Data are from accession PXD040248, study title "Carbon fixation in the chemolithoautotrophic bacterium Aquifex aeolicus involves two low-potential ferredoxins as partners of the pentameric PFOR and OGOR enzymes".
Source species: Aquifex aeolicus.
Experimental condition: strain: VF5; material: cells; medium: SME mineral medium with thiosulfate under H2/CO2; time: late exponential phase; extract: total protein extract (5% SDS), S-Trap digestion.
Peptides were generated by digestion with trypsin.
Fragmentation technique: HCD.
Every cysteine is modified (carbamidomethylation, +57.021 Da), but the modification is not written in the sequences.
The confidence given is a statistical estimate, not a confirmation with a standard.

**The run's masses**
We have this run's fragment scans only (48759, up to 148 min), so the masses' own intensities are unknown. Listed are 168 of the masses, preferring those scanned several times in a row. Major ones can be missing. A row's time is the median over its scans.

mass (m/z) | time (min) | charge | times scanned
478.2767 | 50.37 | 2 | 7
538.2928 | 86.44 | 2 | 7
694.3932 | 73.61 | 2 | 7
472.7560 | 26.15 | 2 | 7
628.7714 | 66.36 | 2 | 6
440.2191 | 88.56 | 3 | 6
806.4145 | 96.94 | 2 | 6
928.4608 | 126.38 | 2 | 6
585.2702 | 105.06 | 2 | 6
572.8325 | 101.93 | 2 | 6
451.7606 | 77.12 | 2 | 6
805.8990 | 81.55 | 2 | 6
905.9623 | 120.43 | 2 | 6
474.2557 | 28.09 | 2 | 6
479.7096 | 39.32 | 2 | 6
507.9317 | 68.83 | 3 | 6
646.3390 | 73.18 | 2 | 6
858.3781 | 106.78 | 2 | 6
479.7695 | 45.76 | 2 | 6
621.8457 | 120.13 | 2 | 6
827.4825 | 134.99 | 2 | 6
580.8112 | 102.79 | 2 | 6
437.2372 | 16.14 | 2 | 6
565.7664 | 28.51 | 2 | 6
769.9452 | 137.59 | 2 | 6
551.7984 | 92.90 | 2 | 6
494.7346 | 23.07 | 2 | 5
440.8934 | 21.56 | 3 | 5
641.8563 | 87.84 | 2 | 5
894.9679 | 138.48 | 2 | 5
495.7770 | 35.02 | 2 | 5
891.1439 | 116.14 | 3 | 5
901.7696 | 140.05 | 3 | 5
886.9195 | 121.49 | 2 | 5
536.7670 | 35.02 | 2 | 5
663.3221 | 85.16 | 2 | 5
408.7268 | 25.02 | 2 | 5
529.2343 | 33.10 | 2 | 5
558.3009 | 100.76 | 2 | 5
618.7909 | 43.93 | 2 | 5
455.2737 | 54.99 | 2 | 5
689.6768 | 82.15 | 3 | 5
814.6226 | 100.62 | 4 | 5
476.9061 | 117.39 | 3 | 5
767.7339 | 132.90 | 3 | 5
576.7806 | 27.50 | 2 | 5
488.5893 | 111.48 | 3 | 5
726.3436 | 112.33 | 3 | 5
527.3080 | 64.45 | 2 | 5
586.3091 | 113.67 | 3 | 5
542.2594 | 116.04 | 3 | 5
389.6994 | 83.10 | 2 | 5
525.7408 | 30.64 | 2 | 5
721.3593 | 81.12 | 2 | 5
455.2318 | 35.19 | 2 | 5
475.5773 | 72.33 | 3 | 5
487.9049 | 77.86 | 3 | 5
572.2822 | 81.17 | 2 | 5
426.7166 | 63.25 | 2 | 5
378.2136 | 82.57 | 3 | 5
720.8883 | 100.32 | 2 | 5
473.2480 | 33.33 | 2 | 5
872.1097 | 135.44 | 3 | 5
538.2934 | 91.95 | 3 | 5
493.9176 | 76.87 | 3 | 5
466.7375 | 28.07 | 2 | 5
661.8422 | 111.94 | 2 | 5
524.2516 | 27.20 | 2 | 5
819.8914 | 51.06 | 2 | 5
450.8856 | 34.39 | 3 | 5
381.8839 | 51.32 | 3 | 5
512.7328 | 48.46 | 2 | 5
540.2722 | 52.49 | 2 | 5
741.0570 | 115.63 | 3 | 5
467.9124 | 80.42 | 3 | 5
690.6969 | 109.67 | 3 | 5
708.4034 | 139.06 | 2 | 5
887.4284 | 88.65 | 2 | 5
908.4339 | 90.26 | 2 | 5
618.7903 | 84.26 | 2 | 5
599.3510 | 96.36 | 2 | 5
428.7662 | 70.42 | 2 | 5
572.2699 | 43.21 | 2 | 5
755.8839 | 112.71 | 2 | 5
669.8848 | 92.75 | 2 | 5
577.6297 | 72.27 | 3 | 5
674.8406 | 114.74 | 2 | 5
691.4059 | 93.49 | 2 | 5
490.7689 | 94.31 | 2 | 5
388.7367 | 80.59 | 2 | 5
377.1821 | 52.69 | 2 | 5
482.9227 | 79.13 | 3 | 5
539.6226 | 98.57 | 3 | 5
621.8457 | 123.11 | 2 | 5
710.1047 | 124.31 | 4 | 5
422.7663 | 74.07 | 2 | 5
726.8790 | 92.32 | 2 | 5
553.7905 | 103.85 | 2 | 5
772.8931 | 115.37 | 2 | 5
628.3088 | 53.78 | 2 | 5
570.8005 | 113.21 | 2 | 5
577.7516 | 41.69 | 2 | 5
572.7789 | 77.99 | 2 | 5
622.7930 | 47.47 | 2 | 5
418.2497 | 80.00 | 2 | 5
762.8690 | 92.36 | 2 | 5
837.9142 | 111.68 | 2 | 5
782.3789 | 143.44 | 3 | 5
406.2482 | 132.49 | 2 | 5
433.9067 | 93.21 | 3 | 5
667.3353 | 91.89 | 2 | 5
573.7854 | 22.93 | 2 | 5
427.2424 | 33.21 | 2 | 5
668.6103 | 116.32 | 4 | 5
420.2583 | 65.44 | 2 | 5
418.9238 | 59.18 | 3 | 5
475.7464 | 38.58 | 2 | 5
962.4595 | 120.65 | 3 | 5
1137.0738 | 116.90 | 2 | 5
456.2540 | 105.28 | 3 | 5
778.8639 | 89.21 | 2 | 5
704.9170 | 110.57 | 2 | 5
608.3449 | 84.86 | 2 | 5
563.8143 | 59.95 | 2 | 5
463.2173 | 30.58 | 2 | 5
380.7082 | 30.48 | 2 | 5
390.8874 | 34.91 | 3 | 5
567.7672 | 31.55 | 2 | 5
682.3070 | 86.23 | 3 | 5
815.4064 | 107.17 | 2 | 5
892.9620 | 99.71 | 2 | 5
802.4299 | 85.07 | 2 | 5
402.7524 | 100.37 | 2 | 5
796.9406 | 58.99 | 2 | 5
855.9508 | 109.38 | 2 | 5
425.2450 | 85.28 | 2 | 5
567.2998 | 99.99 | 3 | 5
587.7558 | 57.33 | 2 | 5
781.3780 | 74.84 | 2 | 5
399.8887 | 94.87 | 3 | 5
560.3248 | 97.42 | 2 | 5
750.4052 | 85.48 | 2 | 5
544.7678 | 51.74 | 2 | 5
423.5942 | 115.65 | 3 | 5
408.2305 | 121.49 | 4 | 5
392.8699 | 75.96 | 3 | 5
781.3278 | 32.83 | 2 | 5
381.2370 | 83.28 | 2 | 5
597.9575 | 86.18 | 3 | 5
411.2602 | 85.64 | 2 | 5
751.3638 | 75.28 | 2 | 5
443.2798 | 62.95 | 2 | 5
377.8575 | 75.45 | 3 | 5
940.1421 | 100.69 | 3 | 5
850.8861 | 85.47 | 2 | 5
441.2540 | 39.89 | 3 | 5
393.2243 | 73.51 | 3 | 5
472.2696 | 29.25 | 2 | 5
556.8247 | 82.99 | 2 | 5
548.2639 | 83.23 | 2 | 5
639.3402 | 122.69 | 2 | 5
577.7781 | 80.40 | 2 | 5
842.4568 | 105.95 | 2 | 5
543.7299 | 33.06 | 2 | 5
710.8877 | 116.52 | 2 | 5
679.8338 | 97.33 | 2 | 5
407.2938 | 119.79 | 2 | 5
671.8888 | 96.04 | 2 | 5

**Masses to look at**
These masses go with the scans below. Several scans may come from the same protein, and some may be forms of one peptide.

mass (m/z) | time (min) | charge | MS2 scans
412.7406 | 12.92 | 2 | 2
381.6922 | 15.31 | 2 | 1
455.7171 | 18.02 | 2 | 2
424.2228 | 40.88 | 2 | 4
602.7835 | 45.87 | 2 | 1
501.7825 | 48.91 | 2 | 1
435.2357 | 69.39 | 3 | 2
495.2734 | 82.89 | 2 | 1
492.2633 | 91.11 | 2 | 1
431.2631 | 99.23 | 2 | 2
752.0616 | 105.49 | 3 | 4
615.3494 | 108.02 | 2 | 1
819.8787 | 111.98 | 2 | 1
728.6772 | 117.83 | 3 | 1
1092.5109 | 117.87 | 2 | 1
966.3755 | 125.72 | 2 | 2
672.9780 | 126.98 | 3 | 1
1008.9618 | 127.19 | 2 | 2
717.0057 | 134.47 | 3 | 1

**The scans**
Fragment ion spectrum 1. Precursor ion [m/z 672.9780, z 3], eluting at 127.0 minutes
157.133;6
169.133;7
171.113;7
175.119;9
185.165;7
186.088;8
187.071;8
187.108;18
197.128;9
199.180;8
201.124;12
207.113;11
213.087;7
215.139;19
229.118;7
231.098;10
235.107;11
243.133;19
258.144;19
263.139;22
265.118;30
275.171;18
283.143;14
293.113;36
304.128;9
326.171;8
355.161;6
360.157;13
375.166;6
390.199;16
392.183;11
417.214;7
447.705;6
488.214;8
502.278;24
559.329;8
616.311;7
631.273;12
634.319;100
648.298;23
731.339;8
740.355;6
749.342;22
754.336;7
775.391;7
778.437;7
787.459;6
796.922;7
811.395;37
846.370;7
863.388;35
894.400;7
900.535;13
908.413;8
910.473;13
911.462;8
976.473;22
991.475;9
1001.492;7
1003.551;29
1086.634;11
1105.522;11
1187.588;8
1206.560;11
Candidate sequences: {"YEVANAYTELNDPFDQK": "99%"}
From: Lysine--tRNA ligase (lysS, O67258)
Annotated peaks: internal-VA 171.113, internal-AN 186.088, internal-EV-CO 201.124, internal-AY-CO 207.113, internal-DP 213.087, internal-EL-CO 215.139, internal-EV 229.118, internal-TE 231.098, internal-AY 235.107, internal-EL 243.133, y2-NH3 258.144, a2 265.118, y2 275.171, b2 293.113, internal-DPF 360.157, y3 390.199, b3 392.183, internal-PFDQ 488.214, y5-H2O 616.311, b6-NH3 631.273, y5 634.319, b6 648.298, y6-H2O 731.339, y6 749.342, y7-NH3 846.370, y7 863.388, b8-H2O 894.400, y8 976.473, y9 1105.522, y10 1206.560

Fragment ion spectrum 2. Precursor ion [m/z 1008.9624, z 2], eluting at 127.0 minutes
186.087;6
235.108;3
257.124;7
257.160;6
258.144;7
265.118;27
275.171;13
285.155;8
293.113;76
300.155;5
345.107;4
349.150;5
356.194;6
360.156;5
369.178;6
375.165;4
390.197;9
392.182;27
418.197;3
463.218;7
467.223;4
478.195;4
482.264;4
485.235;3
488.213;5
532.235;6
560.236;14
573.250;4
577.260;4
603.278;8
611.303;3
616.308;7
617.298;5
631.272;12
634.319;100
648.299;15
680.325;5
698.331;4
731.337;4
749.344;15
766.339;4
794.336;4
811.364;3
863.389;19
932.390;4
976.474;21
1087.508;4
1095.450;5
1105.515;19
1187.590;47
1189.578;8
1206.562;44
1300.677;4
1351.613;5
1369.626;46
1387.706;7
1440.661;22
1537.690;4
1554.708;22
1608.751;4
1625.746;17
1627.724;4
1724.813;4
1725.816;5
Same neutral mass as scan 1, in a different charge state and at about the same time. Shared peaks include scan 1's y2, y3, y5, y6, y7, y8, y9 and y10.
Candidate sequences: {"YEVANAYTELNDPFDQK": "99%"}
From: Lysine--tRNA ligase (lysS, O67258)
Annotated peaks: internal-AN 186.087, internal-AY 235.108, internal-ANA 257.124, y2-H2O 257.160, y2-NH3 258.144, a2 265.118, y2 275.171, internal-VAN 285.155, b2 293.113, internal-EVA 300.155, internal-NAY 349.150, internal-VANA 356.194, internal-DPF 360.156, y3 390.197, b3 392.182, b4 463.218, internal-PFDQ 488.213, b5-NH3 560.236, b5 577.260, y5-H2O 616.308, y5-NH3 617.298, b6-NH3 631.272, y5 634.319, b6 648.299, y6-H2O 731.337, y6 749.344, b7-NH3 794.336, b7 811.364, y7 863.389, y8 976.474, y9-H2O 1087.508, y9 1105.515, y10 1206.562, y11-H2O 1351.613, y11 1369.626, y12 1440.661, y13-NH3 1537.690, y13 1554.708, y14 1625.746, b14 1627.724, y15 1724.813, y15 isotope 1725.816

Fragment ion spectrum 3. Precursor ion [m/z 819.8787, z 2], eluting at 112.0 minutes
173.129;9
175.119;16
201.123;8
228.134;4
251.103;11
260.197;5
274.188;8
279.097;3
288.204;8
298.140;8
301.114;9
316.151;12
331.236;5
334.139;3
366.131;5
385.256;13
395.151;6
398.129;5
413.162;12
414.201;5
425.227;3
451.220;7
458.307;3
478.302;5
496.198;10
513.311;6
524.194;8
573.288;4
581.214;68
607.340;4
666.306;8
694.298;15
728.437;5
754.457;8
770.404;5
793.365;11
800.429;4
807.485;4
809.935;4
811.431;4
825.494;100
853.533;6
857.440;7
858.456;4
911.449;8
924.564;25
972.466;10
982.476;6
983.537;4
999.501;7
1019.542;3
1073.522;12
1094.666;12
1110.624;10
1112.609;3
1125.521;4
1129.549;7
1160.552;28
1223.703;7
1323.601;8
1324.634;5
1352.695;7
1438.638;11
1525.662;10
Candidate sequences: {"ISDYSTDSYEFALK": "99%"}
From: Aminotransferase (AspC family) (aspC3, O66737)
Annotated peaks: a2 173.129, b2 201.123, y2 260.197, b3-H2O 298.140, b3 316.151, y3 331.236, internal-SDY 366.131, y4 478.302, y5 607.340, y6 770.404, y7 857.440, y8 972.466, y9 1073.522, y10 1160.552, y11 1323.601, y12 1438.638, y13 1525.662

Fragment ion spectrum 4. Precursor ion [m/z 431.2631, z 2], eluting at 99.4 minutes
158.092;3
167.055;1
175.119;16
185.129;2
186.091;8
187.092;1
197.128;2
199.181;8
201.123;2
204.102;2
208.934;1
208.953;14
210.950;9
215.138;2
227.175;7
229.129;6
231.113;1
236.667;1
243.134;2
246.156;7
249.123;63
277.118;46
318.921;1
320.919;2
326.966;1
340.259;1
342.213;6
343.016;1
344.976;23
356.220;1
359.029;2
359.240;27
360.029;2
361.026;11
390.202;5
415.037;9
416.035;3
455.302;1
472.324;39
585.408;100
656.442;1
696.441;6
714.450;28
Candidate sequences: {"FELIIAR": "99%"}
From: Lysine--tRNA ligase (lysS, O67258)
Annotated peaks: y1-NH3 158.092, y1 175.119, internal-IA 185.129, internal-LI-CO 199.181, internal-EL-CO 215.138, internal-LI 227.175, y2-NH3 229.129, y4^2 236.667, internal-EL 243.134, y2 246.156, a2 249.123, b2 277.118, internal-LII 340.259, y3-NH3 342.213, internal-ELI 356.220, y3 359.240, b3 390.202, y4-NH3 455.302, y4 472.324, y5 585.408, y6-H2O 696.441, y6 714.450

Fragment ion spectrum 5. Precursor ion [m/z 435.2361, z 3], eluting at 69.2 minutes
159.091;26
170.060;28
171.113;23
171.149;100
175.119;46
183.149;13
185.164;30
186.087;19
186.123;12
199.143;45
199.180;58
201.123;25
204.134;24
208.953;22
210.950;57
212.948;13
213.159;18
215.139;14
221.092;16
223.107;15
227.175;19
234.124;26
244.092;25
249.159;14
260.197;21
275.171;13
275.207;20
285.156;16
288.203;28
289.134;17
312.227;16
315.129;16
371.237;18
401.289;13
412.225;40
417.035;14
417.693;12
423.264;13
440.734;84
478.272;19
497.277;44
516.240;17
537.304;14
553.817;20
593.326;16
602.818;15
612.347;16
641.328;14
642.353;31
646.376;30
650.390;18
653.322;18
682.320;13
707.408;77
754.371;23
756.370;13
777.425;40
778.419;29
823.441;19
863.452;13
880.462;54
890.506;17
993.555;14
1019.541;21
Candidate sequences: {"VANEIMEEIKK": "90%"}
From: 2-acylglycerophosphoethanolamine acyltransferase (aas, O67841)
Annotated peaks: b2 171.113, y2 275.207, b3 285.156, y10^2 602.818, y5 646.376, y6 777.425, y7 890.506, y8 1019.541

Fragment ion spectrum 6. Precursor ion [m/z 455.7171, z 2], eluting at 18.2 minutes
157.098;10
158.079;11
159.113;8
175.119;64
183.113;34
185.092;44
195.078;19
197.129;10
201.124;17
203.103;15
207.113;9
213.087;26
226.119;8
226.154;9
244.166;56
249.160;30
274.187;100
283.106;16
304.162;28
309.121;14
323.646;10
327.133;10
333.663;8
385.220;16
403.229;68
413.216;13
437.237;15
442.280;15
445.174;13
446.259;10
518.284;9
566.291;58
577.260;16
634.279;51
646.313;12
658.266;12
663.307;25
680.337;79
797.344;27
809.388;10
Candidate sequences: {"ETNYEVR": "99%"}
From: Aminotransferase (AspC family) (aspC3, O66737)
Annotated peaks: y1 175.119, a2 203.103, b2-H2O 213.087, y2 274.187, b3-H2O 327.133, y3-H2O 385.220, y3 403.229, y4 566.291, y5-NH3 663.307, y5 680.337

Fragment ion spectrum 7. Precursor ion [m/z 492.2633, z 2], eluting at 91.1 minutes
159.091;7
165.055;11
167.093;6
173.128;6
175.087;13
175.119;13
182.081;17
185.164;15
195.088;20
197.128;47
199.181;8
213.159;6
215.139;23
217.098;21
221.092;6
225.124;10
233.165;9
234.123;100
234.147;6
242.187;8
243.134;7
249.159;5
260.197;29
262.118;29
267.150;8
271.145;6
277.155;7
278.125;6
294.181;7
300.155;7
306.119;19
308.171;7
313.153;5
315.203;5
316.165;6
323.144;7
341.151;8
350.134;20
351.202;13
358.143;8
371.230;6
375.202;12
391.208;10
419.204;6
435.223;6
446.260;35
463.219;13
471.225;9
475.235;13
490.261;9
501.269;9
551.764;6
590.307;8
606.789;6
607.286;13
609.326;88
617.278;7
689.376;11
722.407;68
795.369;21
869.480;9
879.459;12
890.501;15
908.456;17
Candidate sequences: {"NFLYGELK": "99%"}
From: Aminotransferase (AspC family) (aspC3, O66737)
Annotated peaks: a2 234.123, y2-H2O 242.187, y2 260.197, b2 262.118, internal-GEL 300.155, internal-YGE 350.134, y3-H2O 371.230, b3 375.202, y4 446.260, internal-LYGE 463.219, y5 609.326, y6 722.407, y7 869.480

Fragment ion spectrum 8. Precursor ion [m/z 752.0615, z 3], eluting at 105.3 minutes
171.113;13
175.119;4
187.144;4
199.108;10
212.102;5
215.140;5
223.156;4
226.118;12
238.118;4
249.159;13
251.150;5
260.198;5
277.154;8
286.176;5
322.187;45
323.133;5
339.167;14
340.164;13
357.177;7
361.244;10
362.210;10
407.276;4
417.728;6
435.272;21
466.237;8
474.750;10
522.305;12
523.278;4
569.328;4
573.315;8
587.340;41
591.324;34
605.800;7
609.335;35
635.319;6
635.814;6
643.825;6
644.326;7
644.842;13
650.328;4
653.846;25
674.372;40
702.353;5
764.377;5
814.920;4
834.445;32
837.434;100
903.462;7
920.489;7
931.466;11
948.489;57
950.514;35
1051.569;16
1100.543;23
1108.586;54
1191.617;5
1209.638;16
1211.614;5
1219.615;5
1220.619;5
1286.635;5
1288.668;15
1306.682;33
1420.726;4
Candidate sequences: {"ALHISSPQNPTGTLYSPETLK": "99%"}
From: Aminotransferase (AspC family) (aspC3, O66737)
Annotated peaks: internal-PT-CO 171.113, internal-TL-CO 187.144, internal-PT 199.108, internal-NP 212.102, internal-TL 215.140, internal-LH-CO 223.156, internal-PQ 226.118, internal-LY-CO 249.159, internal-LH 251.150, y2 260.198, internal-LY 277.154, b3 322.187, internal-PQN 340.164, internal-PTGT 357.177, y3 361.244, a4 407.276, b8^2 417.728, b4 435.272, b9-NH3^2 466.237, b9^2 474.750, b5 522.305, b10^2 523.278, y5-H2O 569.328, y5 587.340, b6-H2O 591.324, b6 609.335, b13-H2O^2 643.825, b13-NH3^2 644.326, y12-H2O^2 644.842, y12^2 653.846, y6 674.372, y13-NH3^2 702.353, y15-NH3^2 814.920, b8 834.445, y7 837.434, a9 920.489, b9-NH3 931.466, b9 948.489, y8 950.514, y9 1051.569, y10 1108.586, y11-H2O 1191.617, y11 1209.638, b13-H2O 1286.635, y12-H2O 1288.668, y12 1306.682, y13 1420.726

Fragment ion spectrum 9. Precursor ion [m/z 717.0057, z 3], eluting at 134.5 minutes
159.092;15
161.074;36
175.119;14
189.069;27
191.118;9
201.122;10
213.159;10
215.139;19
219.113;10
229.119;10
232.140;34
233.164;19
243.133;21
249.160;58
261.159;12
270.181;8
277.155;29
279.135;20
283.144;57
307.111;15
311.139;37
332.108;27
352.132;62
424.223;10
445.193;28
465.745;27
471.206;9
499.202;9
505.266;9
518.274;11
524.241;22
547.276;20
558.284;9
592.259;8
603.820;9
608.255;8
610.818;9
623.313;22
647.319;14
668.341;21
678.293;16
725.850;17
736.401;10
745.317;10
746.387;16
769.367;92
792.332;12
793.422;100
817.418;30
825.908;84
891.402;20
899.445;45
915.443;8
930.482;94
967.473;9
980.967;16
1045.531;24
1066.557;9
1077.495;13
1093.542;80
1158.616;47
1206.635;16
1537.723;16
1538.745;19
Candidate sequences: {"GMYFISDEIYHGLVYEGR": "99%"}
From: Aminotransferase (AspC family) (aspC3, O66737)
Annotated peaks: a2 161.074, y1 175.119, b2 189.069, internal-IS 201.122, internal-LV 213.159, internal-EI-CO 215.139, y2 232.140, internal-FI-CO 233.164, internal-EI 243.133, internal-FI 261.159, internal-GLV 270.181, internal-YF-CO 283.144, internal-YF 311.139, internal-SDE 332.108, b3 352.132, internal-YFI 424.223, internal-ISDE 445.193, y8^2 465.745, a4 471.206, b4 499.202, y4 524.241, y9^2 547.276, y10^2 603.820, y5 623.313, y11^2 668.341, y12^2 725.850, y6 736.401, y13^2 769.367, y7 793.422, y14^2 825.908, y15^2 899.445, y8 930.482, y16^2 980.967, y9 1093.542, y10 1206.635, y13 1537.723
Probable co-eluting peptide: YILDLAVEWNAK [z=2] - b2 277.155, b4 505.266, y4 518.274, y5 647.319, y6 746.387, y7 817.418, y9 1045.531, y10 1158.616

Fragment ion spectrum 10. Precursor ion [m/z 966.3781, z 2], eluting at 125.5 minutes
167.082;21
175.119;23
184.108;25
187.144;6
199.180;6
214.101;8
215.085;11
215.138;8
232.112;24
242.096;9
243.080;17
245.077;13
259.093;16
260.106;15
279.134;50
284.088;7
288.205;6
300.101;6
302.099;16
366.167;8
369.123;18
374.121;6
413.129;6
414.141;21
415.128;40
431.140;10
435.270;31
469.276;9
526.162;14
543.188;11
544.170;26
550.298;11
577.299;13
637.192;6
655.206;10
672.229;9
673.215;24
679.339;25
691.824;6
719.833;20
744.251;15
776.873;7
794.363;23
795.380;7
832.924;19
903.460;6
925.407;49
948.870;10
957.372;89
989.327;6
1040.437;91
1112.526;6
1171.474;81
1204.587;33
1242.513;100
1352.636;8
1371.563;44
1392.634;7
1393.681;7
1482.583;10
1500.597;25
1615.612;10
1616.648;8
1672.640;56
Candidate sequences: {"QMGDEEAMDMDEDFIR": "99%"}
From: Lysine--tRNA ligase (lysS, O67258)
Annotated peaks: y1 175.119, a2 232.112, b2-H2O 242.096, b2-NH3 243.080, internal-DE 245.077, internal-EE 259.093, b2 260.106, internal-GDE-H2O 284.088, y2 288.205, b3-NH3 300.101, internal-GDE 302.099, internal-DEE 374.121, b4-H2O 414.141, b4-NH3 415.128, internal-GDEE 431.140, y3 435.270, b5-H2O 543.188, b5-NH3 544.170, y4 550.298, b6-H2O 672.229, b6-NH3 673.215, y5 679.339, b7-NH3 744.251, y6 794.363, y7 925.407, p-H2O^2 957.372, b9-H2O 989.327, y8 1040.437, y9 1171.474, y10 1242.513, y11 1371.563, y12-H2O 1482.583, y12 1500.597, y13 1615.612, y14 1672.640

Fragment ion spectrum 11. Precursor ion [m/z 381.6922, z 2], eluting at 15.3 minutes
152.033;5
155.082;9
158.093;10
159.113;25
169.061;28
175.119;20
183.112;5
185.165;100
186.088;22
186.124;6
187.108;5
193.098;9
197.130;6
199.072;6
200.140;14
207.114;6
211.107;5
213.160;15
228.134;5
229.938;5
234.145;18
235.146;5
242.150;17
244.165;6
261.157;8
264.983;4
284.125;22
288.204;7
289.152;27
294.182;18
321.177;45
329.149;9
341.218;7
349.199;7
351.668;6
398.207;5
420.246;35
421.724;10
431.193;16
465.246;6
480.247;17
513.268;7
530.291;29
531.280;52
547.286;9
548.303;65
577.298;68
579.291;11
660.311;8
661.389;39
Candidate sequences: {"ANPGEFK": "85%"}
From: 2-acylglycerophosphoethanolamine acyltransferase (aas, O67841)
Annotated peaks: a2 158.093, b2-NH3 169.061, b2 186.088, internal-PGE 284.125, y5^2 289.152, y2 294.182, internal-PGEF 431.193, y4 480.247, y5 577.298

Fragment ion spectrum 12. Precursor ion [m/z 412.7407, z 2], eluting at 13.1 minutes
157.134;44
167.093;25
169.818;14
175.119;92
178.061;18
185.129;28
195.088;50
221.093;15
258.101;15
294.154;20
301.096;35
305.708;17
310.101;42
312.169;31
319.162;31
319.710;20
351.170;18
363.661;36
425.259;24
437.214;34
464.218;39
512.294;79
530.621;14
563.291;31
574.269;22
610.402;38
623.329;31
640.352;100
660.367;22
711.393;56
Candidate sequences: {"LAQSLHR": "99%"}
From: 2-acylglycerophosphoethanolamine acyltransferase (aas, O67841)
Annotated peaks: a2 157.134, y1 175.119, b2 185.129, y5-NH3^2 312.169, y3 425.259, y4 512.294, y5-NH3 623.329, y5 640.352, y6 711.393

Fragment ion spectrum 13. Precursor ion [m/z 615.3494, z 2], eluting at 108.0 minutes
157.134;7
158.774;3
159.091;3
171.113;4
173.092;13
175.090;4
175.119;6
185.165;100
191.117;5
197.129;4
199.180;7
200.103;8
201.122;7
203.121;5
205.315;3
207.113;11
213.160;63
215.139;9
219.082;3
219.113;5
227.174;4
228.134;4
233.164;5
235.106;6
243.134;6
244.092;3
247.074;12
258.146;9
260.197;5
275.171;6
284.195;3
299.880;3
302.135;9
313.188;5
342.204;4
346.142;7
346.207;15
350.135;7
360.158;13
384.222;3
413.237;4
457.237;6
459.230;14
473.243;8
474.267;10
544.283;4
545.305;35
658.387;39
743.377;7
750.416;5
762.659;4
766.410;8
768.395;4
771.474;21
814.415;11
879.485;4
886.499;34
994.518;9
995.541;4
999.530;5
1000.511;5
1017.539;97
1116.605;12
Candidate sequences: {"IVMDILAQAQK": "99%"}
From: Aminotransferase (AspC family) (aspC3, O66737)
Annotated peaks: a2 185.165, internal-IL-CO 199.180, internal-AQ 200.103, b2 213.160, internal-MD-CO 219.082, internal-IL 227.174, internal-MD 247.074, y2-NH3 258.146, y2 275.171, internal-LAQ 313.188, internal-DIL 342.204, internal-VMD 346.142, y3 346.207, internal-MDI 360.158, internal-LAQA 384.222, internal-DILA 413.237, y4-NH3 457.237, b4 459.230, internal-MDIL 473.243, y4 474.267, y5 545.305, y6 658.387, y7 771.474, y8 886.499, y9-H2O 999.530, y9-NH3 1000.511, y9 1017.539, y10 1116.605

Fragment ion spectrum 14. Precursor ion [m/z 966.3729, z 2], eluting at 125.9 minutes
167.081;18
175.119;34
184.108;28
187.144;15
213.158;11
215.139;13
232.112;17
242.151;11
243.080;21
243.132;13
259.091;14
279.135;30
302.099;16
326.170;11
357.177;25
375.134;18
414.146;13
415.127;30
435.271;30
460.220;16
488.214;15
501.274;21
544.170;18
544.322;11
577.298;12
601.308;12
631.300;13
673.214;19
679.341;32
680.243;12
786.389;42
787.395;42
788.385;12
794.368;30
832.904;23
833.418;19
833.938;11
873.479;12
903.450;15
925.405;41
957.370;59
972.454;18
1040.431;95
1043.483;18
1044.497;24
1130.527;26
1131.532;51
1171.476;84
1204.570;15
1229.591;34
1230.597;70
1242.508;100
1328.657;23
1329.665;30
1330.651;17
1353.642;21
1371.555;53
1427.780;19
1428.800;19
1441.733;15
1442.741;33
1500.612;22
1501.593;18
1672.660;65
Same precursor as scan 10 and at about the same time. The peaks in common include scan 10's y5, y6, y7, y8, y9, y10, y11 and y14.
Candidate sequences: {"QMGDEEAMDMDEDFIR": "99%"}
From: Lysine--tRNA ligase (lysS, O67258)
Annotated peaks: y1 175.119, a2 232.112, b2-NH3 243.080, internal-EE 259.091, internal-GDE 302.099, b4-H2O 414.146, b4-NH3 415.127, y3 435.271, b5-NH3 544.170, b6-NH3 673.214, y5 679.341, y6 794.368, y7 925.405, p-H2O^2 957.370, y8 1040.431, y9 1171.476, y10 1242.508, y11 1371.555, y14 1672.660

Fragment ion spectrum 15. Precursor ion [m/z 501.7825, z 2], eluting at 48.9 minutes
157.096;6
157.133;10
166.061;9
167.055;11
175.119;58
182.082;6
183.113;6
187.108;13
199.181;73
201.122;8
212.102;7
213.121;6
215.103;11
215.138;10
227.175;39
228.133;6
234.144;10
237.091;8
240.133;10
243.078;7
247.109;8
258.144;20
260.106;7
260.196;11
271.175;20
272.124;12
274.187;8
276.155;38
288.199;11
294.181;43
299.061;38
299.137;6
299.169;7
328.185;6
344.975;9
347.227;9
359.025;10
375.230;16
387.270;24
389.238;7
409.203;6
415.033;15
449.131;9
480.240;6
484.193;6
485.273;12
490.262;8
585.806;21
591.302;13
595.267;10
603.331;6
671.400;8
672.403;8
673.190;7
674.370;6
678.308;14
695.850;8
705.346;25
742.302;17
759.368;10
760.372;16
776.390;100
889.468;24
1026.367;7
Candidate sequences: {"ILANTDSIR": "99%"}
From: Lysine--tRNA ligase (lysS, O67258)
Annotated peaks: y1 175.119, internal-SI-H2O 183.113, a2 199.181, internal-SI 201.122, b2 227.175, y2-NH3 271.175, y2 288.199, internal-LAN 299.169, y3 375.230, y4 490.262, y5 591.302, y6 705.346, y7-NH3 759.368, y7 776.390, y8 889.468

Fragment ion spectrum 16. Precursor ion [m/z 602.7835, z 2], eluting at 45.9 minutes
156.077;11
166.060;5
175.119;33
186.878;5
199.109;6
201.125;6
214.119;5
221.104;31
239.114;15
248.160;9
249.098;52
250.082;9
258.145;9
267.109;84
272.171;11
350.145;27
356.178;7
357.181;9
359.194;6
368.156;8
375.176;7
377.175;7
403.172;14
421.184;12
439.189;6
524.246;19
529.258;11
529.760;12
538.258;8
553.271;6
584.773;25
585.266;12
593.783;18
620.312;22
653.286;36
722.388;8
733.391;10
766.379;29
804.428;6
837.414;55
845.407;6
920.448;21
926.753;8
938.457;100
Candidate sequences: {"EHTALEFSDR": "99%"}
From: Aminotransferase (AspC family) (aspC3, O66737)
Annotated peaks: y1 175.119, a2 239.114, b2-H2O 249.098, b2 267.109, b3-H2O 350.145, b3 368.156, y6-NH3^2 375.176, y3 377.175, b4-H2O 421.184, b4 439.189, y4 524.246, y9-H2O^2 529.258, y9-H2O^2 isotope 529.760, y9^2 538.258, p-H2O^2 593.783, y5 653.286, y6 766.379, y7 837.414, y8-H2O 920.448, y8 938.457

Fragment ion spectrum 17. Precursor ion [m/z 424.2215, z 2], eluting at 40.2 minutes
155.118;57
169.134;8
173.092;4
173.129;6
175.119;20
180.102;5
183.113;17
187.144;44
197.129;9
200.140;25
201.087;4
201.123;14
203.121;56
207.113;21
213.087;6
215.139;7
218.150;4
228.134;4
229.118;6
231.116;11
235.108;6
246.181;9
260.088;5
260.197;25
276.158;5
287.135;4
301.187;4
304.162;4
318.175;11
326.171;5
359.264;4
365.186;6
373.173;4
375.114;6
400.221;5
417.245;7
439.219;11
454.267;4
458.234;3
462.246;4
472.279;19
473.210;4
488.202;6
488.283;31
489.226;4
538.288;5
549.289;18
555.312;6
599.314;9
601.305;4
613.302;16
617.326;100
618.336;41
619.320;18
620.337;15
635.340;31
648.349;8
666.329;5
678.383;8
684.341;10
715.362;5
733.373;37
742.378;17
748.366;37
Candidate sequences: {"VMEALER": "99%"}
From: Aminotransferase (AspC family) (aspC3, O66737)
Annotated peaks: y1 175.119, a2 203.121, b2 231.116, y2-NH3 287.135, y2 304.162, y3-NH3 400.221, y3 417.245, y4 488.283, y5-H2O 599.314, y5 617.326, y6 748.366
Probable co-eluting peptide: IDSGDIVK [z=2] - b2 229.118, y2 246.181, y3 359.264, b4 373.173, b5 488.202, y7 733.373

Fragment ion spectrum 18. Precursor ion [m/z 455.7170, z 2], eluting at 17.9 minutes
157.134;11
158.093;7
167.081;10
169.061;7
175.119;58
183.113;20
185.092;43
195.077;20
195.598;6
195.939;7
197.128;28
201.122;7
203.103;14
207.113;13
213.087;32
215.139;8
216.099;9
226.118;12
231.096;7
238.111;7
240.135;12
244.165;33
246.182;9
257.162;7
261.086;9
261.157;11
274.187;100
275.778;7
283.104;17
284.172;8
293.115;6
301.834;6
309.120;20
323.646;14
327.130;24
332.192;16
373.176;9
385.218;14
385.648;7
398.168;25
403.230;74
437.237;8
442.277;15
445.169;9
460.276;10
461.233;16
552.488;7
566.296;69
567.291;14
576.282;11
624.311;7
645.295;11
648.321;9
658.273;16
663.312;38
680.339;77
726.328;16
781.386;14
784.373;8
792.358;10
Same precursor as scan 6 and at about the same time. Shared peaks include scan 6's y1, y2, y3, y4 and y5.
Candidate sequences: {"ETNYEVR": "99%"}
From: Aminotransferase (AspC family) (aspC3, O66737)
Annotated peaks: y1-NH3 158.093, y1 175.119, a2 203.103, b2-H2O 213.087, internal-TN 216.099, b2 231.096, y2-NH3 257.162, y2 274.187, internal-YE 293.115, b3-H2O 327.130, y3-H2O 385.218, y3 403.230, y4 566.296, y5-NH3 663.312, y5 680.339, y6 781.386

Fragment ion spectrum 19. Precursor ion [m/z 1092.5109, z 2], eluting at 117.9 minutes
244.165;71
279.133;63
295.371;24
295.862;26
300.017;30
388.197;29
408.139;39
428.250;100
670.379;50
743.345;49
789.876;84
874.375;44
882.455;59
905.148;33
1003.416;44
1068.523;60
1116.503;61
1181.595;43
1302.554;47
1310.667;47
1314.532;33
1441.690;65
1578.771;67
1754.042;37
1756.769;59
Candidate sequences: {"YEDVVHMEIGEPDLEPSPK": "99%"}
From: Aminotransferase (AspC family) (aspC3, O66737)
Annotated peaks: y2 244.165, b3 408.139, y4 428.250, y6 670.379, y14^2 789.876, b7 874.375, y8 882.455, b8 1003.416, y10 1068.523, b9 1116.503, y11 1181.595, b11 1302.554, y13 1441.690, b15 1756.769

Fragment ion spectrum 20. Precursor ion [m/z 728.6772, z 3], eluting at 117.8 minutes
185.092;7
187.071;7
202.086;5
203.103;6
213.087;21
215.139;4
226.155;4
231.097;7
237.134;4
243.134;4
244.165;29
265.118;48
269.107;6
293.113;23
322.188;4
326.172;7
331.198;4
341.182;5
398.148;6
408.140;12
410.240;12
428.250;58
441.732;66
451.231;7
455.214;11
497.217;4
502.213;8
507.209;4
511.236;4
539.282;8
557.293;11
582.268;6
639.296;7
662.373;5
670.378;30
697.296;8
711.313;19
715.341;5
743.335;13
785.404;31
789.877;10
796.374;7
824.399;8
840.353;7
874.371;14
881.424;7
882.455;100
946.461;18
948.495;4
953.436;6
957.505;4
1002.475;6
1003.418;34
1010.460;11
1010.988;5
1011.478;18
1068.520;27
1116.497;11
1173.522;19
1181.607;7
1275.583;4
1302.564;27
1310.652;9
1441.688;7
Same neutral mass as scan 19, in a different charge state and at about the same time. Recurring here: scan 19's y2, y4, y6, y8, y10, y11, y13 and y14^2.
Candidate sequences: {"YEDVVHMEIGEPDLEPSPK": "99%"}
From: Aminotransferase (AspC family) (aspC3, O66737)
Annotated peaks: internal-PS 185.092, internal-GE 187.071, internal-PD 213.087, internal-EI-CO 215.139, y2-H2O 226.155, internal-VH 237.134, internal-EI 243.134, y2 244.165, a2 265.118, internal-HM 269.107, b2 293.113, internal-PDL 326.172, y3 331.198, internal-HME 398.148, b3 408.140, y4-H2O 410.240, y4 428.250, y8^2 441.732, internal-DVVH 451.231, internal-EPDL 455.214, internal-VHME 497.217, b8^2 502.213, b4 507.209, internal-HMEI 511.236, y5-H2O 539.282, y5 557.293, internal-PDLEPS 639.296, y6 670.378, a6 715.341, b6 743.335, y7 785.404, y14^2 789.877, b7 874.371, y8 882.455, y17^2 946.461, y18-NH3^2 1002.475, b8 1003.418, b18-H2O^2 1010.460, y18^2 1010.988, y10 1068.520, b9 1116.497, b10 1173.522, y11 1181.607, b11 1302.564, y12 1310.652, y13 1441.688

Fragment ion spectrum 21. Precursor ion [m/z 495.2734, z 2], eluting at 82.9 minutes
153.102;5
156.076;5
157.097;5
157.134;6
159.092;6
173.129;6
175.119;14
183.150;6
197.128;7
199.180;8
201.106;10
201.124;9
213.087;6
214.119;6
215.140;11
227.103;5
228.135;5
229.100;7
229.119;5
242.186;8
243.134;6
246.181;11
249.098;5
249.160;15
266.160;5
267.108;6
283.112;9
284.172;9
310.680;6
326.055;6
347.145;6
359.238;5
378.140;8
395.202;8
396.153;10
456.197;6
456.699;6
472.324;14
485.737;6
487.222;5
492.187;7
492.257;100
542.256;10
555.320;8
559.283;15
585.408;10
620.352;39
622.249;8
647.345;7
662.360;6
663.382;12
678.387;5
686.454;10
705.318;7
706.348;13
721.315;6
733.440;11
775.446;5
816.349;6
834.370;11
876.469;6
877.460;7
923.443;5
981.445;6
Candidate sequences: {"IGIFPEGTR": "80%"}
From: 2-acylglycerophosphoethanolamine acyltransferase (aas, O67841), if the peptide is right
Annotated peaks: b2-H2O 153.102, y1 175.119, y5-NH3 542.256, y5 559.283, y6 706.348, y8 876.469

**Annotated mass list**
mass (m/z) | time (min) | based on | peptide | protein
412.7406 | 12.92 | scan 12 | LAQSLHR | aas
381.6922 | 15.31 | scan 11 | ANPGEFK | aas
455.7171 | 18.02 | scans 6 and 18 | ETNYEVR | aspC3
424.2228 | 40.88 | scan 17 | VMEALER | aspC3
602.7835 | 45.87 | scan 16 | EHTALEFSDR | aspC3
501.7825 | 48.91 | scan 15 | ILANTDSIR | lysS
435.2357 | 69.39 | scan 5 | VANEIMEEIKK | aas
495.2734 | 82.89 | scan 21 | IGIFPEGTR (uncertain) | aas, if the peptide is right
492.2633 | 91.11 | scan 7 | NFLYGELK | aspC3
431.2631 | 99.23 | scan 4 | FELIIAR | lysS
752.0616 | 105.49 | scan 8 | ALHISSPQNPTGTLYSPETLK | aspC3
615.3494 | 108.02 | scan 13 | IVMDILAQAQK | aspC3
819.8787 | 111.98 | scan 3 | ISDYSTDSYEFALK | aspC3
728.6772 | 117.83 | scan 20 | YEDVVHMEIGEPDLEPSPK | aspC3
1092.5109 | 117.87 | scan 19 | YEDVVHMEIGEPDLEPSPK | aspC3
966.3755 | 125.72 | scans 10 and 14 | QMGDEEAMDMDEDFIR | lysS
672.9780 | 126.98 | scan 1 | YEVANAYTELNDPFDQK | lysS
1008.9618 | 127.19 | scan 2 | YEVANAYTELNDPFDQK | lysS
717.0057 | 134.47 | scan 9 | GMYFISDEIYHGLVYEGR | aspC3

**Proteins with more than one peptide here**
- Scans 1, 2, 4, 10, 14 and 15: 4 peptides of Lysine--tRNA ligase (lysS, O67258). These scans cover residues 500-523, 534-549 and 571-579 of its 597 residues.
- Scans 3, 6, 7, 8, 9, 13, 16, 17, 18, 19 and 20: 9 peptides of Aminotransferase (AspC family) (aspC3, O66737). These scans cover residues 11-47, 139-145, 156-176, 186-213, 284-291 and 310-323 of its 373 residues.
- Scans 5, 11 and 12: 3 peptides of 2-acylglycerophosphoethanolamine acyltransferase (aas, O67841). These scans cover residues 122-128 and 193-210 of its 211 residues. Scan 21 may belong here too.